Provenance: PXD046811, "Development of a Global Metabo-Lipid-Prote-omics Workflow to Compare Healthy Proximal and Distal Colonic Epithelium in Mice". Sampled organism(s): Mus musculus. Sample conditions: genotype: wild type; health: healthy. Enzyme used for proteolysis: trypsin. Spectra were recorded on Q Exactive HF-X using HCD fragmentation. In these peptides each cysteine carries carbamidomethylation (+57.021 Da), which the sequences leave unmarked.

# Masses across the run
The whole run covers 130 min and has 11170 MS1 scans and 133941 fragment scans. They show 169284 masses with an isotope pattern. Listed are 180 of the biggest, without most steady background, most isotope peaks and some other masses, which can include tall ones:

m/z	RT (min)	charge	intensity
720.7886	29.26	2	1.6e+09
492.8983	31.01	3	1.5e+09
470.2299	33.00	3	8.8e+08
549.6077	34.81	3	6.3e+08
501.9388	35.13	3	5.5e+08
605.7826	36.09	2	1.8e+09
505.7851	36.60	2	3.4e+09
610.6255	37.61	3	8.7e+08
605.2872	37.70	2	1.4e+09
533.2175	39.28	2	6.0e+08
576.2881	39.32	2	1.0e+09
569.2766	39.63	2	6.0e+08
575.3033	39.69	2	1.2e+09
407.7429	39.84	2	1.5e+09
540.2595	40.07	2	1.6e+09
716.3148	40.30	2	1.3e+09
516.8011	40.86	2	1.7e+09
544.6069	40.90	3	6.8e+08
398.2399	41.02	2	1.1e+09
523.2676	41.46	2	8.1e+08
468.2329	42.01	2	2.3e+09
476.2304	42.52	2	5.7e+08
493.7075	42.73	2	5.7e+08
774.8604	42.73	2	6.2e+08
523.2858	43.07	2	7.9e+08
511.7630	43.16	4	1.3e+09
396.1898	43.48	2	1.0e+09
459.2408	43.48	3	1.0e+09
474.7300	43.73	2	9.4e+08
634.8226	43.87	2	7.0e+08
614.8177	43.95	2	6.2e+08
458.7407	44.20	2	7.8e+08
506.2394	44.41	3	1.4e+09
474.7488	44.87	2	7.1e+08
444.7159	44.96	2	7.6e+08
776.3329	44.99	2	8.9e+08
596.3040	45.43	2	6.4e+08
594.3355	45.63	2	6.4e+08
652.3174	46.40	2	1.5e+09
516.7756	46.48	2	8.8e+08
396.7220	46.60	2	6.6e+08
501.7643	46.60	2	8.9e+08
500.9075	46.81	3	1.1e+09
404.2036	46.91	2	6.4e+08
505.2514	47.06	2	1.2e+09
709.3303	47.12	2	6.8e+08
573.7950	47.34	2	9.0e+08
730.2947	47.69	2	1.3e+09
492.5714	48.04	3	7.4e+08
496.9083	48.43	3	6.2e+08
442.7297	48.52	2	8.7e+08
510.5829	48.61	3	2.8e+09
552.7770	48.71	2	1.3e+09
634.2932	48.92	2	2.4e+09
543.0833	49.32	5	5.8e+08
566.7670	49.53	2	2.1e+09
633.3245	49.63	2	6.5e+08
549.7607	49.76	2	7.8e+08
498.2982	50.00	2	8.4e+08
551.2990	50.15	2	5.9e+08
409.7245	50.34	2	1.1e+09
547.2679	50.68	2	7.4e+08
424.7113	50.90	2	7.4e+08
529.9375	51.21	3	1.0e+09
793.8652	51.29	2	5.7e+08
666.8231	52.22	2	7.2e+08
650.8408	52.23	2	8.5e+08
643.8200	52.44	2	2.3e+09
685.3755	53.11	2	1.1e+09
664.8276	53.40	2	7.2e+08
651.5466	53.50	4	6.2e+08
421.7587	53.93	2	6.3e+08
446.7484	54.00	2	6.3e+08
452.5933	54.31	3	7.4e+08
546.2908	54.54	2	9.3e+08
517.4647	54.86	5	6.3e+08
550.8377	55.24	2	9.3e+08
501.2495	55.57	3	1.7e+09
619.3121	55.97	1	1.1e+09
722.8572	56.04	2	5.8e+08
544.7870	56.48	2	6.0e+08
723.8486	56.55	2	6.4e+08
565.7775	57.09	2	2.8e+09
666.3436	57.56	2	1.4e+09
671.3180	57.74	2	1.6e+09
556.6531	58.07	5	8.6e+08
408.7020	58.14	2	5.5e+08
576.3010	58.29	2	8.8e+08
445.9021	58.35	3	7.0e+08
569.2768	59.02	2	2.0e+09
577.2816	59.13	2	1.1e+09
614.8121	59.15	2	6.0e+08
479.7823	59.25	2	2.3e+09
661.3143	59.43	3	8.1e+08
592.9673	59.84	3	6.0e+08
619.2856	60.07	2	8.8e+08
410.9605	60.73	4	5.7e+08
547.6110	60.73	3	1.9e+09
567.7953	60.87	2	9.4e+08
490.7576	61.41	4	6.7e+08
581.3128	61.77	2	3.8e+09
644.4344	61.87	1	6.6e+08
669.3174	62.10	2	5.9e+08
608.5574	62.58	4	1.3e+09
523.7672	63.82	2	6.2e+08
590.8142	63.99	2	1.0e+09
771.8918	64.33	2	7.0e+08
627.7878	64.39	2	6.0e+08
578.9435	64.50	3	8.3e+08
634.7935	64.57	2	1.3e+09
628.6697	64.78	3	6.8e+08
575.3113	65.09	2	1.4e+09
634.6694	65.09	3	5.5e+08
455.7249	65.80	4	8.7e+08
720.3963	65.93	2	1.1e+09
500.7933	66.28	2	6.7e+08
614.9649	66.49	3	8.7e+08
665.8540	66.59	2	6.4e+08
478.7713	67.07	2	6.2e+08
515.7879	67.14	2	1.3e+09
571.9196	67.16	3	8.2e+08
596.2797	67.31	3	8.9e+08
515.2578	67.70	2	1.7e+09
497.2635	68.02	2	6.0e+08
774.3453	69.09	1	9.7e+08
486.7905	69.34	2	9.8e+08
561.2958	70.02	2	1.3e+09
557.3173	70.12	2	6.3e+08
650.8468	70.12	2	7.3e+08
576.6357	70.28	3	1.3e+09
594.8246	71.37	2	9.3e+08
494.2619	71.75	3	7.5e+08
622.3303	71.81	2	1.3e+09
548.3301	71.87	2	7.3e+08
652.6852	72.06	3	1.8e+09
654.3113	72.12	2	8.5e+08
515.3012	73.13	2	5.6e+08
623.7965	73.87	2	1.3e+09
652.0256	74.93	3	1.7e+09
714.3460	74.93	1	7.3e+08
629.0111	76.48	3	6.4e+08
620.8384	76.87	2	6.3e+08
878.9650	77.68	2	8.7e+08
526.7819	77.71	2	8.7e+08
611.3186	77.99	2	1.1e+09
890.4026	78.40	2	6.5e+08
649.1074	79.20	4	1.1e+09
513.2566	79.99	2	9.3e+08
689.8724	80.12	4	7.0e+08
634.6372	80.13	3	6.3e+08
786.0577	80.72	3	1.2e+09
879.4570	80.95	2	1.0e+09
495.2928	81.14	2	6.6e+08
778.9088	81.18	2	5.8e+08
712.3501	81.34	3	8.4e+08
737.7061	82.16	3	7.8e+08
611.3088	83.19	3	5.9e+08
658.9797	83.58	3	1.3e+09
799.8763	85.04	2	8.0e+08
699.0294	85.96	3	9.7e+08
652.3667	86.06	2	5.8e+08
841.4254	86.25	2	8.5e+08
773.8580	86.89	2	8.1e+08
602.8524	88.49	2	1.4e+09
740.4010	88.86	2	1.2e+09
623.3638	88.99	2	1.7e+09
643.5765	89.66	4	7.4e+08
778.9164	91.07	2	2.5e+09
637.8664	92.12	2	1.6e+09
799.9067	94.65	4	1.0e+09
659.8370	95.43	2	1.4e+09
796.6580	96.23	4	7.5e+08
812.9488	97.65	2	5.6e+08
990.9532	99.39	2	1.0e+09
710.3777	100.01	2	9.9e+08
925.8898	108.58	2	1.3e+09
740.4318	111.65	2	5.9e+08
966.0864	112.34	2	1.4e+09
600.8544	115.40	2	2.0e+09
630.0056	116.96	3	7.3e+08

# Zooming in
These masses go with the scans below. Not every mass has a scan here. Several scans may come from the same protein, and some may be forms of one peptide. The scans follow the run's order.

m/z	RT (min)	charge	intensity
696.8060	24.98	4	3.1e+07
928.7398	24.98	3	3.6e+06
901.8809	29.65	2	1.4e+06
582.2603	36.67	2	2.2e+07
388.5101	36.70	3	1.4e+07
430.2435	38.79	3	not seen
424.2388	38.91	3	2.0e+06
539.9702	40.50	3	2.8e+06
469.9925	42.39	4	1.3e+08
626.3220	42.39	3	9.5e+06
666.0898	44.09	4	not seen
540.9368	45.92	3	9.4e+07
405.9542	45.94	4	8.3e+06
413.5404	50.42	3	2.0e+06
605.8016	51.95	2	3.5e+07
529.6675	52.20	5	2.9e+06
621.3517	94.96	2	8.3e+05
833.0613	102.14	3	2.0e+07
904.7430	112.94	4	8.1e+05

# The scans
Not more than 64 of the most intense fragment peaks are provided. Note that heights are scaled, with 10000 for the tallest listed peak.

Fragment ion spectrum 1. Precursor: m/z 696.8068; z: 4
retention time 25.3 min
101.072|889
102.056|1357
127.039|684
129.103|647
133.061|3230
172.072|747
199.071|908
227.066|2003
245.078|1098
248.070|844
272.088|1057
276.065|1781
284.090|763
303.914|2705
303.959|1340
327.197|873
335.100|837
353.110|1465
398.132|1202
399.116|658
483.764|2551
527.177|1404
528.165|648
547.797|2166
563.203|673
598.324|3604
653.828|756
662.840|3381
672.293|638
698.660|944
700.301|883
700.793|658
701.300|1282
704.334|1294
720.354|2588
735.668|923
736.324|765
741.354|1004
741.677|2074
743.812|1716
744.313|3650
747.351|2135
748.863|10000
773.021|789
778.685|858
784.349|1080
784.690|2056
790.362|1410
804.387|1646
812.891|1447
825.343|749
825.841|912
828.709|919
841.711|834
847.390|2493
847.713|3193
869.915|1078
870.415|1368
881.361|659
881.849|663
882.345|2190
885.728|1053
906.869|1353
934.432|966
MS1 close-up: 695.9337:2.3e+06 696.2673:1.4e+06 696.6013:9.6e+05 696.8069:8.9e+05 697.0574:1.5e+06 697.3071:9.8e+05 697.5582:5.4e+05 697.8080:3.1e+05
Ions assigned:
m/z 327.20: y5++
m/z 483.76: y8++
m/z 547.80: y9++
m/z 598.32: y10++
m/z 662.84: y11++
m/z 720.35: y12++
m/z 748.86: y13++
m/z 812.89: y14++
m/z 869.92: y15++
m/z 934.43: y16++
m/z 704.33: y18+++
m/z 747.35: y19+++
m/z 790.36: y20+++
m/z 847.39: y22+++
m/z 885.73: y23+++
m/z 245.08: b2+
m/z 653.83: y11-H2O++
m/z 804.39: y14-NH3++
m/z 227.07: b2-H2O+
m/z 284.09: b3-H2O+
m/z 398.13: b4-H2O+
m/z 399.12: b4-NH3+
m/z 527.18: b5-H2O+
m/z 528.17: b5-NH3+
m/z 102.06: a1+
m/z 172.07: internal GN
m/z 101.07: Q immonium
m/z 870.42: y15++ isotope
Plausible peptides:
* EDGNEEDKENQGDETQGQQPPQRR [99%]
From: Y-box-binding protein 1 (Ybx1, P62960)

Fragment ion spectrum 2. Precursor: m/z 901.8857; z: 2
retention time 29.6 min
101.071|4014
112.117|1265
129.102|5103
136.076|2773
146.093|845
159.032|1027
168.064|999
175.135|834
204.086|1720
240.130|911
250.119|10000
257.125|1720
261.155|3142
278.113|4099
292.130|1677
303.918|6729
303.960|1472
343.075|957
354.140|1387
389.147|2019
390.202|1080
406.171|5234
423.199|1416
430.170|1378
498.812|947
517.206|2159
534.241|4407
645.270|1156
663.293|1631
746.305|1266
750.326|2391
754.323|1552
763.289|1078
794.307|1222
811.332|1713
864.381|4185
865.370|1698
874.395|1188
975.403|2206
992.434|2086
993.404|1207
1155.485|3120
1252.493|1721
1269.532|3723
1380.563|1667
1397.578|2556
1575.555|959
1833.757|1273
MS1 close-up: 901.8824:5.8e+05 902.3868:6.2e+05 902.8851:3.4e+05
Ions assigned:
m/z 261.16: y2+
m/z 390.20: y3+
m/z 534.24: y5+
m/z 663.29: y6+
m/z 750.33: y7+
m/z 864.38: y8+
m/z 992.43: y9+
m/z 1155.49: y10+
m/z 1397.58: y12+
m/z 278.11: b2+
m/z 406.17: b3+
m/z 811.33: b6+
m/z 1269.53: b10+
m/z 975.40: y9-NH3+
m/z 1380.56: y12-NH3+
m/z 754.32: y13-H2O++
m/z 389.15: b3-NH3+
m/z 517.21: b4-NH3+
m/z 794.31: b6-NH3+
m/z 1252.49: b10-NH3+
m/z 250.12: a2+
m/z 257.13: internal QQ
m/z 292.13: internal YQ
m/z 101.07: Q immonium
m/z 136.08: Y immonium
Plausible peptides:
* NYQQNYQNSESGEKN [99%]
From: Y-box-binding protein 1 (Ybx1, P62960)

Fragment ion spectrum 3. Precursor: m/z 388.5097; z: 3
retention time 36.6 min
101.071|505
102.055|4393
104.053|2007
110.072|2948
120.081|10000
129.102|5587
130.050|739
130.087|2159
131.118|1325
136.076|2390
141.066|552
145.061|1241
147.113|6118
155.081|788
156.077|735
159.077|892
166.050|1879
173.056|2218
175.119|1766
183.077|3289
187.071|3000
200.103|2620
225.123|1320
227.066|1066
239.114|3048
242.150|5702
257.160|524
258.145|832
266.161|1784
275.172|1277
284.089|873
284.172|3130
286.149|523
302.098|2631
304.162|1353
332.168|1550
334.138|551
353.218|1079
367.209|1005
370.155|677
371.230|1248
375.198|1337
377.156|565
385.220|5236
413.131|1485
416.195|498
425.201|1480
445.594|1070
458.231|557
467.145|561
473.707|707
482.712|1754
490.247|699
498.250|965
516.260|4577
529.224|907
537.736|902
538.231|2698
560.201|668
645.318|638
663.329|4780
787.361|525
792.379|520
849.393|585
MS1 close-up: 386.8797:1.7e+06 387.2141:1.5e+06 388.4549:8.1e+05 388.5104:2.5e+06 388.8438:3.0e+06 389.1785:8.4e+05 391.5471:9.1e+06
Ions assigned:
m/z 147.11: y1+
m/z 284.17: y2+
m/z 385.22: y3+
m/z 516.26: y4+
m/z 663.33: y5+
m/z 332.17: y5++
m/z 792.38: y6+
m/z 849.39: y7+
m/z 425.20: y7++
m/z 482.71: y8++
m/z 200.10: b2+
m/z 129.10: y1-H2O+
m/z 130.09: y1-NH3+
m/z 266.16: y2-H2O+
m/z 367.21: y3-H2O+
m/z 498.25: y4-H2O+
m/z 645.32: y5-H2O+
m/z 416.20: y7-H2O++
m/z 473.71: y8-H2O++
m/z 537.74: y9-H2O++
m/z 538.23: y9-NH3++
m/z 183.08: b2-NH3+
m/z 145.06: internal N(+0.98)G-CO
m/z 159.08: internal GE-CO
m/z 173.06: internal N(+0.98)G
m/z 187.07: internal GE
m/z 239.11: internal TH
m/z 284.09: internal N(+0.98)GE-H2O
m/z 302.10: internal N(+0.98)GE
m/z 334.14: internal GEF
m/z 370.16: internal MTH
m/z 101.07: Q immonium
m/z 102.06: E immonium
m/z 104.05: M immonium
m/z 110.07: H immonium
m/z 120.08: F immonium
Plausible peptides:
* AQN(+0.98)GEFMTHK [99%]
From: Caldesmon 1 (Cald1, E9QA15)

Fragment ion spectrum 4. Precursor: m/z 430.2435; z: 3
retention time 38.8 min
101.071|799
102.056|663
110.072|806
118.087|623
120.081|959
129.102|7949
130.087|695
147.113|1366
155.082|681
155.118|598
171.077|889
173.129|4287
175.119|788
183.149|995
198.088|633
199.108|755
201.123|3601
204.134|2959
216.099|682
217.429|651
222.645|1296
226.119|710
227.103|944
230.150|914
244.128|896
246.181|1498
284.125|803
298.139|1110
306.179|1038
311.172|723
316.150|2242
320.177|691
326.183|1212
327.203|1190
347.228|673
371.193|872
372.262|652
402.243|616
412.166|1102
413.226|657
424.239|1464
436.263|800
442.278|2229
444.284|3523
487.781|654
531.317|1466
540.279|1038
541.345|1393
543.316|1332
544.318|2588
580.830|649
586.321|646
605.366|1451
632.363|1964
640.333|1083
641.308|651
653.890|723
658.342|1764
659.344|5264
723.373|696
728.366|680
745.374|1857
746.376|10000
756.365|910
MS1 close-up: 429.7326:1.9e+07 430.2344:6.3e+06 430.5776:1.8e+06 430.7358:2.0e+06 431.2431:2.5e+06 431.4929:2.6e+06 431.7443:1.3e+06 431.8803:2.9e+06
Ions assigned:
m/z 118.09: y1+
m/z 246.18: y2+
m/z 347.23: y3+
m/z 444.28: y4+
m/z 222.65: y4++
m/z 531.32: y5+
m/z 632.36: y6+
m/z 487.78: y9++
m/z 580.83: y11++
m/z 216.10: b2+
m/z 586.32: b11++
m/z 198.09: b2-H2O+
m/z 298.14: b3-NH3+
m/z 540.28: b5-H2O+
m/z 640.33: b6-NH3+
m/z 320.18: b6-H2O++
m/z 371.19: b7-NH3++
m/z 101.07: a1+
m/z 424.24: prec-H2O+++
m/z 327.20: internal PTK
Plausible peptides:
* QSVDKVTSPTKV [99%]
From: Caldesmon 1 (Cald1, E9QA15)

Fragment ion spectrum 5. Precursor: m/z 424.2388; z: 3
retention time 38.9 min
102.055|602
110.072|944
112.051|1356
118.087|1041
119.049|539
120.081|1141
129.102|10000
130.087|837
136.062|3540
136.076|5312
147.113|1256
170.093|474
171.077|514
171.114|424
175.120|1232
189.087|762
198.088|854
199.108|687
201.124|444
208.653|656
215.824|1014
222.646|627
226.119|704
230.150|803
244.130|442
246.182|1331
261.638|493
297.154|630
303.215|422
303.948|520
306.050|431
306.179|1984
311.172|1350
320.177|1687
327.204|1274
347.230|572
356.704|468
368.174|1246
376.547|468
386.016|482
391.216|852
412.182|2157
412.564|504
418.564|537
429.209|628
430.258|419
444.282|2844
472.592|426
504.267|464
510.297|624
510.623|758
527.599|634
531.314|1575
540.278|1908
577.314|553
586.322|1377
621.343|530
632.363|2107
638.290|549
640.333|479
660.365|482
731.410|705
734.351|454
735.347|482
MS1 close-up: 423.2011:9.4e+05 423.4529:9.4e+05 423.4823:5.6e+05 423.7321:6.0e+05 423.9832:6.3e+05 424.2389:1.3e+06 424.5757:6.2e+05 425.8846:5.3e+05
Compared with scan 4, the neutral mass is about 18.01 Da lighter. The peaks in common include that scan's y1+, y2+, y3+, y4+, y4++, y5+ and y6+. Shifted by that mass, divided by the ion's charge: scan 4's b11++ to 577.31.
Ions assigned:
m/z 118.09: y1+
m/z 246.18: y2+
m/z 347.23: y3+
m/z 444.28: y4+
m/z 222.65: y4++
m/z 531.31: y5+
m/z 632.36: y6+
m/z 412.18: b4+
m/z 540.28: b5+
m/z 320.18: b6++
m/z 577.31: b11++
m/z 198.09: b2-H2O+
m/z 297.15: b3-H2O+
m/z 261.64: b5-H2O++
m/z 311.17: b6-H2O++
m/z 504.27: b10-H2O++
m/z 418.56: prec-NH3+++
m/z 327.20: internal PTK
Plausible peptides:
* QSVD(-18.01)KVTSPTKV [60%]
* QS(-18.01)VDKVTSPTKV [20%]
From: Caldesmon 1 (Cald1, E9QA15), if the peptide is right

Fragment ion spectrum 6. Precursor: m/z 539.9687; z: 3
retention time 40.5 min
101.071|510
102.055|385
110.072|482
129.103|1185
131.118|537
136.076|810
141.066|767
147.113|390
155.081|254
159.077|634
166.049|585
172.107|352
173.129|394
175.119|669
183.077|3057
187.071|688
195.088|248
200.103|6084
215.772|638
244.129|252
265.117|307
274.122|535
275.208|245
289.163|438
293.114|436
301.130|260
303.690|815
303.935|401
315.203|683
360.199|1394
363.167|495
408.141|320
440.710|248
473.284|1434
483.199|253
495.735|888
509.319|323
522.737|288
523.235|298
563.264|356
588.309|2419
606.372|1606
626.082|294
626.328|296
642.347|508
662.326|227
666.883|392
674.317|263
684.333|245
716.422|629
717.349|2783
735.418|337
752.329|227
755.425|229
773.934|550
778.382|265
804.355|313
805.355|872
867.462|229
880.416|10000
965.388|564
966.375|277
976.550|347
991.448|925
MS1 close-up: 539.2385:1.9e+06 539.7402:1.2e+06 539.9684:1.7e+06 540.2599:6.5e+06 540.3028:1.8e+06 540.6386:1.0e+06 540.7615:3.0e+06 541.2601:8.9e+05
Ions assigned:
m/z 147.11: y1+
m/z 275.21: y2+
m/z 509.32: y4+
m/z 606.37: y5+
m/z 303.69: y5++
m/z 735.42: y6+
m/z 976.55: y8+
m/z 666.88: y11++
m/z 716.42: y12++
m/z 773.93: y13++
m/z 187.07: b2+
m/z 642.35: b6+
m/z 755.43: b7+
m/z 129.10: y1-H2O+
m/z 159.08: a2+
m/z 101.07: Q immonium
m/z 102.06: E immonium
m/z 110.07: H immonium
Plausible peptides:
* ADVDKIIQEPPHKK [99%]
From: Transcription elongation regulator 1 (Tcerg1, Q8CGF7)
Probably mixed in: AQYEDIANR, 2+, precursor 540.26. Ions: y1+ 175.12, b2+ 200.10, y2+ 289.16, y3+ 360.20, b3+ 363.17, y4+ 473.28, y5+ 588.31, y6+ 717.35, y7+ 880.42

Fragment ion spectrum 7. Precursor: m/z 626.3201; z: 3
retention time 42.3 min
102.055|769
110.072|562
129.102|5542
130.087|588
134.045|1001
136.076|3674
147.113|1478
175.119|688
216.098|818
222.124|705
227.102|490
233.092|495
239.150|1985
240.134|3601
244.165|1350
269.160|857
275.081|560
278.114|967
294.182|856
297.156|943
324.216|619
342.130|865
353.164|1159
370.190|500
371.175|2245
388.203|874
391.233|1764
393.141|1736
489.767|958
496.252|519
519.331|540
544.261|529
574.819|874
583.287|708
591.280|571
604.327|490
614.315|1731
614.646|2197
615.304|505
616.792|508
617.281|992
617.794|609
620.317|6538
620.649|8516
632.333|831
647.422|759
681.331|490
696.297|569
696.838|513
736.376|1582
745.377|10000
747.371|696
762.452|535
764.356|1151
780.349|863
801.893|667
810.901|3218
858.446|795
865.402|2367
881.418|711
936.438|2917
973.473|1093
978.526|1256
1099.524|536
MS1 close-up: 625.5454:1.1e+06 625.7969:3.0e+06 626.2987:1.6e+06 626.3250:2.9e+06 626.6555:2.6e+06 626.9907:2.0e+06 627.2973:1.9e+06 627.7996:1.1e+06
Ions assigned:
m/z 147.11: y1+
m/z 294.18: y2+
m/z 391.23: y3+
m/z 519.33: y4+
m/z 647.42: y5+
m/z 324.22: y5++
m/z 762.45: y6+
m/z 978.53: y8+
m/z 489.77: y8++
m/z 574.82: y10++
m/z 632.33: y11++
m/z 745.38: y13++
m/z 810.90: y14++
m/z 388.20: b3+
m/z 129.10: y1-H2O+
m/z 130.09: y1-NH3+
m/z 736.38: y13-H2O++
m/z 801.89: y14-H2O++
m/z 239.15: b2-H2O+
m/z 240.13: b2-NH3+
m/z 370.19: b3-H2O+
m/z 371.18: b3-NH3+
m/z 881.42: b8-H2O+
m/z 620.32: prec-H2O+++
m/z 620.65: prec-NH3+++
m/z 227.10: internal PE
m/z 342.13: internal PED
m/z 102.06: E immonium
Plausible peptides:
* QKMPEDGLSEDKKPFK [99%]
From: Caldesmon 1 (Cald1, E9QA15)

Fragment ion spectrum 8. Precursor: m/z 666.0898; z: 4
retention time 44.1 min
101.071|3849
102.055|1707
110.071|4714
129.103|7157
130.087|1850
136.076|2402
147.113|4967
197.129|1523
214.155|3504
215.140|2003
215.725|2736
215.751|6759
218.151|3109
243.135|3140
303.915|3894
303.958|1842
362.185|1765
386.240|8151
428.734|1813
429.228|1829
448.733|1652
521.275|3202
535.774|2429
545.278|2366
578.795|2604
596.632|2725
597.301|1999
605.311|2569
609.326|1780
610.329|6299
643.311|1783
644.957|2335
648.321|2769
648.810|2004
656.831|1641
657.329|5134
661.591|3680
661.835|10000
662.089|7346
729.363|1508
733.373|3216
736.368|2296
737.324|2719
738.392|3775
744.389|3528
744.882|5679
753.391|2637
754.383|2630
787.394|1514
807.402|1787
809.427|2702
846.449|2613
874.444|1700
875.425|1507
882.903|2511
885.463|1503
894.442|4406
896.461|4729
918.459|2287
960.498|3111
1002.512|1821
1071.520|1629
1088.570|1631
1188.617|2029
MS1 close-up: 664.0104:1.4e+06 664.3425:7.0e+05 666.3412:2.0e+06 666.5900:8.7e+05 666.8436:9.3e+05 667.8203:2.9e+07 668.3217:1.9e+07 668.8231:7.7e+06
Ions assigned:
m/z 147.11: y1+
m/z 218.15: y2+
m/z 386.24: y4+
m/z 610.33: y6+
m/z 738.39: y7+
m/z 809.43: y8+
m/z 896.46: y9+
m/z 448.73: y9++
m/z 578.80: y11++
m/z 545.28: y15+++
m/z 894.44: y17++
m/z 596.63: y17+++
m/z 807.40: y22+++
m/z 609.33: b5+
m/z 753.39: b13++
m/z 129.10: y1-H2O+
m/z 130.09: y1-NH3+
m/z 362.19: b3-NH3+
m/z 729.36: b6-NH3+
m/z 428.73: b7-H2O++
m/z 429.23: b7-NH3++
m/z 744.39: b13-H2O++
m/z 744.88: b13-NH3++
m/z 874.44: b15-H2O++
m/z 918.46: b16-NH3++
m/z 101.07: a1+
m/z 214.16: a2+
m/z 661.59: prec-H2O++++
m/z 661.84: prec-NH3++++
m/z 110.07: H immonium
m/z 136.08: Y immonium
m/z 662.09: prec-NH3++++ isotope
Plausible peptides:
* QIHMVHKPGLYNSPYSAQSHPAAK [99%]
From: Sorbin and SH3 domain-containing protein 2 (Sorbs2, Q3UTJ2)
Probably mixed in: LEQNLQQMQAK, 2+, precursor 665.84. Ions: b2+ 243.14, y5+ 605.31, y6+ 733.37, y7+ 846.45, y8+ 960.50

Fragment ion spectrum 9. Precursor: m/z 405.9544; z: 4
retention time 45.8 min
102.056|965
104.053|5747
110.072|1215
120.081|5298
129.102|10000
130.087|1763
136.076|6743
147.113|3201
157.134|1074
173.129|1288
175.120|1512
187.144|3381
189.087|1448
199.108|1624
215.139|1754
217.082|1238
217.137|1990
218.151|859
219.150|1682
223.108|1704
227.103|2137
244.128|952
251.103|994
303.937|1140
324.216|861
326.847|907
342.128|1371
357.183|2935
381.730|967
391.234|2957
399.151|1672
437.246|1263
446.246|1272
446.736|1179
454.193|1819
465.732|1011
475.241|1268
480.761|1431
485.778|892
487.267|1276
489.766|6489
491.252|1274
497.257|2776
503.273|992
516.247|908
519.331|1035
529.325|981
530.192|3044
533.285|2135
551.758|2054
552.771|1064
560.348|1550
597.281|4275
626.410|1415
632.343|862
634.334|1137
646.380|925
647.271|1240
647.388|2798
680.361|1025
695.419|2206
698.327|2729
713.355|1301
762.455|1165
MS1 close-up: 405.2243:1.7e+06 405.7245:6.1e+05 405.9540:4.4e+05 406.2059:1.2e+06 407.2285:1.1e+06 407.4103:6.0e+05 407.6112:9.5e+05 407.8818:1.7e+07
Relative to scan 7, this peptide measures about 256.15 Da lighter. Recurring here: scan 7's y1+, y3+, y4+, y5++, y6+ and y8++.
Ions assigned:
m/z 147.11: y1+
m/z 391.23: y3+
m/z 519.33: y4+
m/z 324.22: y5++
m/z 762.46: y6+
m/z 381.73: y6++
m/z 446.25: y7++
m/z 489.77: y8++
m/z 326.85: y8+++
m/z 497.26: y13+++
m/z 530.19: b5+
m/z 129.10: y1-H2O+
m/z 130.09: y1-NH3+
m/z 437.25: y7-H2O++
m/z 480.76: y8-H2O++
m/z 342.13: internal PED
m/z 399.15: internal PEDG
m/z 102.06: E immonium
m/z 104.05: M immonium
m/z 120.08: F immonium
Plausible peptides:
* MPEDGLSEDKKPFK [99%]
From: Caldesmon 1 (Cald1, E9QA15)

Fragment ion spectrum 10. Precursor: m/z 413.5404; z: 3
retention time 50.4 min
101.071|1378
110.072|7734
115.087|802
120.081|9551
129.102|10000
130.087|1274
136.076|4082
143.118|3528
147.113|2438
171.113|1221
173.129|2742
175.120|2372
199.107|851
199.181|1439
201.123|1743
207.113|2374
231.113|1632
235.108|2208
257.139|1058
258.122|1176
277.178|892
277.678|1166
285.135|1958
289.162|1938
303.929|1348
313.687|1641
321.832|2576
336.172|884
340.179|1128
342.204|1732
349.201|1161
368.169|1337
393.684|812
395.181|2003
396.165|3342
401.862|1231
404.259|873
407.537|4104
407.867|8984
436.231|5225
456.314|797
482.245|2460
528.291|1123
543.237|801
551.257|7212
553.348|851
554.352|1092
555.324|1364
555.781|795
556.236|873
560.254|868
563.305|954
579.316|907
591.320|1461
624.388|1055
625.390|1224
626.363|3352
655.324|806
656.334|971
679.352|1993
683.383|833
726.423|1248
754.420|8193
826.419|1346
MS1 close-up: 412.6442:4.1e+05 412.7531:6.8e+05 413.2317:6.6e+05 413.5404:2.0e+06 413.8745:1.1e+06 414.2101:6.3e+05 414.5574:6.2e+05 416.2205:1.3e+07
Ions assigned:
m/z 175.12: y1+
m/z 289.16: y2+
m/z 436.23: y3+
m/z 551.26: y4+
m/z 679.35: y5+
m/z 340.18: y5++
m/z 826.42: y6+
m/z 482.25: y7++
m/z 321.83: y7+++
m/z 555.78: y8++
m/z 560.25: b4+
m/z 258.12: b2-H2O+
m/z 395.18: b3-H2O+
m/z 396.17: b3-NH3+
m/z 543.24: b4-NH3+
m/z 336.17: b5-NH3++
m/z 393.68: b6-NH3++
m/z 101.07: a1+
m/z 407.54: prec-H2O+++
m/z 407.87: prec-NH3+++
m/z 257.14: internal FH-CO
m/z 285.14: internal FH
m/z 110.07: H immonium
m/z 120.08: F immonium
Plausible peptides:
* QFHFKDFNR [99%]
From: Pterin-4-alpha-carbinolamine dehydratase (Pcbd1, P61458)

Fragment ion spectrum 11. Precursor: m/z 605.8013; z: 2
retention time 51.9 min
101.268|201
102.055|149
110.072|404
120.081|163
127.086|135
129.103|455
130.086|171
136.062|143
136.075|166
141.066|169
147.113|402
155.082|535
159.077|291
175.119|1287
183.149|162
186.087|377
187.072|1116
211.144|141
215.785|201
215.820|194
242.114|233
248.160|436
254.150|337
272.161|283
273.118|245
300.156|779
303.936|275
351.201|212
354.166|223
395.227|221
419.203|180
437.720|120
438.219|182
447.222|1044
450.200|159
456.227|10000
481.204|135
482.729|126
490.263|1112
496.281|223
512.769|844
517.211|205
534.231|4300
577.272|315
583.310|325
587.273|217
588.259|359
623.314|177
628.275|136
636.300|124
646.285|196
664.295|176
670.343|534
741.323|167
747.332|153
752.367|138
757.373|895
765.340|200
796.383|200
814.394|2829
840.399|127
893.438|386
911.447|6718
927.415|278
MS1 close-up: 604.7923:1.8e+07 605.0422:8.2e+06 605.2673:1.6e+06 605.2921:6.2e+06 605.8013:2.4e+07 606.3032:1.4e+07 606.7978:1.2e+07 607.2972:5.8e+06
Ions assigned:
m/z 147.11: y1+
m/z 248.16: y2+
m/z 395.23: y3+
m/z 496.28: y4+
m/z 583.31: y5+
m/z 670.34: y6+
m/z 757.37: y7+
m/z 814.39: y8+
m/z 911.45: y9+
m/z 456.23: y9++
m/z 512.77: y10++
m/z 187.07: b2+
m/z 300.16: b3+
m/z 129.10: y1-H2O+
m/z 130.09: y1-NH3+
m/z 796.38: y8-H2O+
m/z 893.44: y9-H2O+
m/z 447.22: y9-H2O++
m/z 159.08: a2+
m/z 272.16: a3+
m/z 127.09: internal PG-CO
m/z 155.08: internal PG
m/z 183.15: internal LP-CO
m/z 211.14: internal LP
m/z 242.11: internal PGS
m/z 120.08: F immonium
Plausible peptides:
* ADLPGSSSTFTK [99%]
From: Sorbin and SH3 domain-containing protein 2 (Sorbs2, Q3UTJ2)

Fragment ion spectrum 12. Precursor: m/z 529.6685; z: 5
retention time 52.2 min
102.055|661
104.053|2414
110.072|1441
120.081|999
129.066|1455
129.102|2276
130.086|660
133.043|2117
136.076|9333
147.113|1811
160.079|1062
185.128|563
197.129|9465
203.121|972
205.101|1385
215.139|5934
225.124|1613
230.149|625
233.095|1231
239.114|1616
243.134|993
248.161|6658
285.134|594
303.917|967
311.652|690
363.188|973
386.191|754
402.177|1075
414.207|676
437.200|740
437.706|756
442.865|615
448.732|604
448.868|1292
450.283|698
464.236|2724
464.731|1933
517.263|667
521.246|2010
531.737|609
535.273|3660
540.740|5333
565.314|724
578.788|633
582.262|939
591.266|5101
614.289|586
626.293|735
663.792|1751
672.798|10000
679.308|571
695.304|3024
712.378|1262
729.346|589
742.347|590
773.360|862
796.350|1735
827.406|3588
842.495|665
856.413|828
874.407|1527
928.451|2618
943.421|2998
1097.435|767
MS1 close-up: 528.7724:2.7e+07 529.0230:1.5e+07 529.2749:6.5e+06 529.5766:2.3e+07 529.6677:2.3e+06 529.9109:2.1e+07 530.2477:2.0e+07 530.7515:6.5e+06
Relative to scan 8, this peptide measures about 17.02 Da lighter. The peaks in common include that scan's y1+, y9++ and y11++.
Ions assigned:
m/z 147.11: y1+
m/z 448.73: y9++
m/z 578.79: y11++
m/z 386.19: y11+++
m/z 225.12: b2+
m/z 729.35: b6+
m/z 129.10: y1-H2O+
m/z 130.09: y1-NH3+
m/z 197.13: a2+
m/z 104.05: M immonium
m/z 110.07: H immonium
m/z 136.08: Y immonium
Plausible peptides:
* (-17.03)-QIHMVHKPGLYNSPYSAQSHPAAK [60%]
From: Sorbin and SH3 domain-containing protein 2 (Sorbs2, Q3UTJ2), if the peptide is right
Probably mixed in: EIYTHFTCATDTK, 3+, precursor 529.58. Ions: b2+ 243.13, y2+ 248.16, y3+ 363.19, y4+ 464.24, y5+ 535.27, y6+ 695.30, y7+ 796.35, y8+ 943.42

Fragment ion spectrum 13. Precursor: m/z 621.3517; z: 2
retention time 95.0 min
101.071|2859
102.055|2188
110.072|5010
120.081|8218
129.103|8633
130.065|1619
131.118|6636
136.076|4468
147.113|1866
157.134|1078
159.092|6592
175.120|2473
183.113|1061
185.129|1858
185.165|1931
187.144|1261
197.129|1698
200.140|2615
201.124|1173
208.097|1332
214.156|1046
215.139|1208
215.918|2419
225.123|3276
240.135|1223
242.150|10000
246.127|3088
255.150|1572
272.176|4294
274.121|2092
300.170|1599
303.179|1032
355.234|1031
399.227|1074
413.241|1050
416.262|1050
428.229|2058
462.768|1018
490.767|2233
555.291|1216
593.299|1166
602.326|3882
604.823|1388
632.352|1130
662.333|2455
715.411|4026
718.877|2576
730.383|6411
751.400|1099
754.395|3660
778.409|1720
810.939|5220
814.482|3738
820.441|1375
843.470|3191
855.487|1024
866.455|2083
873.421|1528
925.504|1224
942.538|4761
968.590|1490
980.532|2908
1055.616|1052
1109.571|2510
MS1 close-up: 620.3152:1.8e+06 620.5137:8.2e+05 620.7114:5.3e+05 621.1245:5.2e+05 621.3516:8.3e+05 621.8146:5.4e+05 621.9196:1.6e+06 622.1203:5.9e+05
Ions assigned:
m/z 175.12: y1+
m/z 303.18: y2+
m/z 416.26: y3+
m/z 602.33: y5+
m/z 715.41: y6+
m/z 814.48: y7+
m/z 942.54: y8+
m/z 1055.62: y9+
m/z 300.17: b2+
m/z 428.23: b3+
m/z 925.50: y8-NH3+
m/z 462.77: y8-H2O++
m/z 272.18: a2+
m/z 399.23: internal VLGE
m/z 413.24: internal LGEL
m/z 101.07: Q immonium
m/z 102.06: E immonium
m/z 159.09: W immonium
Plausible peptides:
* WLQVLGELQR [99%]
From: Serine/threonine-protein kinase MRCK gamma (Cdc42bpg, Q80UW5)
Probably mixed in: LQLALDVEHLGEQIQR, 3+, precursor 621.34. Ions: b2+ 242.15, b3+ 355.23, y6+ 730.38, y7+ 843.47, y8+ 980.53, y9+ 1109.57

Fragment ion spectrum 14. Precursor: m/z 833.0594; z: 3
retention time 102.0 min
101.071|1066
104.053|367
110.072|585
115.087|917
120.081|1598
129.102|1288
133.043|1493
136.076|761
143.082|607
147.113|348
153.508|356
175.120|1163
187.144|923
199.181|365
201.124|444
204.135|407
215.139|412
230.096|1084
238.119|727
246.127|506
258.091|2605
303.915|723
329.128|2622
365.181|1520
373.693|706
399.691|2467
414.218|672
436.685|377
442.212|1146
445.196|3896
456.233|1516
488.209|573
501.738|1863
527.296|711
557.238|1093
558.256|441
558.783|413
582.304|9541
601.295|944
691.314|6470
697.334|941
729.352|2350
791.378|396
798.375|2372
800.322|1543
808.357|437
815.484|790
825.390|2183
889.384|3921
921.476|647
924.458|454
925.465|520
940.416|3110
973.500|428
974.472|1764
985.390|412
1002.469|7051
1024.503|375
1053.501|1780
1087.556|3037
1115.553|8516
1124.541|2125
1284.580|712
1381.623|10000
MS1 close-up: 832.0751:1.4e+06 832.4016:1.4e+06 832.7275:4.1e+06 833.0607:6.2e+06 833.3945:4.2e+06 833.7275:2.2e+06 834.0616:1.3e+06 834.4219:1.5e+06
Ions assigned: none
Plausible peptides: none found

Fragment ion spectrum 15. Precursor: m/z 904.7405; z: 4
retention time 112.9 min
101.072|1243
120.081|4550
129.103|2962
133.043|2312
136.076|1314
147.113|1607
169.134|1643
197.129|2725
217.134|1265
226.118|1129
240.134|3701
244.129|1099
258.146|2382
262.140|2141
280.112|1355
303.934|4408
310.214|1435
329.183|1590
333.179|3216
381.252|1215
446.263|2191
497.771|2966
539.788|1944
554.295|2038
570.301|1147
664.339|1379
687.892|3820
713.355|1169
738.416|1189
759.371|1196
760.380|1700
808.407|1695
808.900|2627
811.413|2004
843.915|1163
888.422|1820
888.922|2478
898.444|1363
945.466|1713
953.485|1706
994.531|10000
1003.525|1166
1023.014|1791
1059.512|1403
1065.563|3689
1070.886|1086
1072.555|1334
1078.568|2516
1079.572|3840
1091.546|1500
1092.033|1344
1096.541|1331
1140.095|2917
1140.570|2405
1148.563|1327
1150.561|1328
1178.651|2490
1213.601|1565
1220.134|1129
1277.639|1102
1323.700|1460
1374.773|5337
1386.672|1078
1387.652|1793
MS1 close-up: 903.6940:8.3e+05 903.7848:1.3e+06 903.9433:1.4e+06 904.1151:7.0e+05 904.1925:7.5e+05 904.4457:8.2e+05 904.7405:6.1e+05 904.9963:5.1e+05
Ions assigned:
m/z 147.11: y1+
m/z 570.30: y5+
m/z 994.53: y9+
m/z 497.77: y9++
m/z 1065.56: y10+
m/z 1178.65: y11+
m/z 1374.77: y13+
m/z 687.89: y13++
m/z 738.42: y14++
m/z 258.15: b3+
m/z 329.18: b4+
m/z 129.10: y1-H2O+
m/z 240.13: b3-H2O+
m/z 554.30: b7-H2O+
m/z 226.12: internal SGV-H2O
m/z 244.13: internal SGV
m/z 310.21: internal PVL
m/z 381.25: internal PVLA
m/z 101.07: Q immonium
m/z 120.08: F immonium
Plausible peptides:
* GSLASGVLLQ(+0.98)ALDLRDPQFSATPVLAPDVIHAQSK [20%]
* GSLASGVLLQALDLRDPQFSATPVLAPDVIHAQSK picked at isotope +1 [10%]
* GSLASGVLLQALDLRDPQ(+0.98)FSATPVLAPDVIHAQSK [5%]
From: Serine/threonine-protein kinase MRCK gamma (Cdc42bpg, Q80UW5), if the peptide is right

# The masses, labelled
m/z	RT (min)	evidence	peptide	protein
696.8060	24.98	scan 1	EDGNEEDKENQGDETQGQQPPQRR	Ybx1
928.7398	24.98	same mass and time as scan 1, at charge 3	EDGNEEDKENQGDETQGQQPPQRR	Ybx1
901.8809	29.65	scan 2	NYQQNYQNSESGEKN	Ybx1
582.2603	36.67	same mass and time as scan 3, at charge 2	AQN(+0.98)GEFMTHK	Cald1
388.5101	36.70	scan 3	AQN(+0.98)GEFMTHK	Cald1
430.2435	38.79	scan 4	QSVDKVTSPTKV	Cald1
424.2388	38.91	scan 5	QSVD(-18.01)KVTSPTKV (uncertain)	Cald1, if the peptide is right
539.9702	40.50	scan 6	ADVDKIIQEPPHKK	Tcerg1
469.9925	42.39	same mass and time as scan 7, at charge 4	QKMPEDGLSEDKKPFK	Cald1
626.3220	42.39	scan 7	QKMPEDGLSEDKKPFK	Cald1
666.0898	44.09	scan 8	QIHMVHKPGLYNSPYSAQSHPAAK	Sorbs2
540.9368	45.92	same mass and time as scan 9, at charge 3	MPEDGLSEDKKPFK	Cald1
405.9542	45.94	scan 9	MPEDGLSEDKKPFK	Cald1
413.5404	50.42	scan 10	QFHFKDFNR	Pcbd1
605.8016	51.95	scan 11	ADLPGSSSTFTK	Sorbs2
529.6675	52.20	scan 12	(-17.03)-QIHMVHKPGLYNSPYSAQSHPAAK (uncertain)	Sorbs2, if the peptide is right
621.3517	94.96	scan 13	WLQVLGELQR	Cdc42bpg
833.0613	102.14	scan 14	unknown	-
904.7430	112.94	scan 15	GSLASGVLLQ(+0.98)ALDLRDPQFSATPVLAPDVIHAQSK (only a guess)	Cdc42bpg, if the peptide is right

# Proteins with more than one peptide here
- Scans 1 and 2: 2 peptides of Y-box-binding protein 1 (Ybx1, P62960). These scans cover residues 155-169 and 255-278 of its 322 residues.
- Scans 3, 4, 7 and 9: 4 peptides of Caldesmon 1 (Cald1, E9QA15). These scans cover residues 470-479, 596-611 and 757-768 of its 768 residues. Scan 5 may belong here too.
- Scans 8 and 11: 2 peptides of Sorbin and SH3 domain-containing protein 2 (Sorbs2, Q3UTJ2). These scans cover residues 204-227 and 362-373 of its 1180 residues. Scan 12 may belong here too.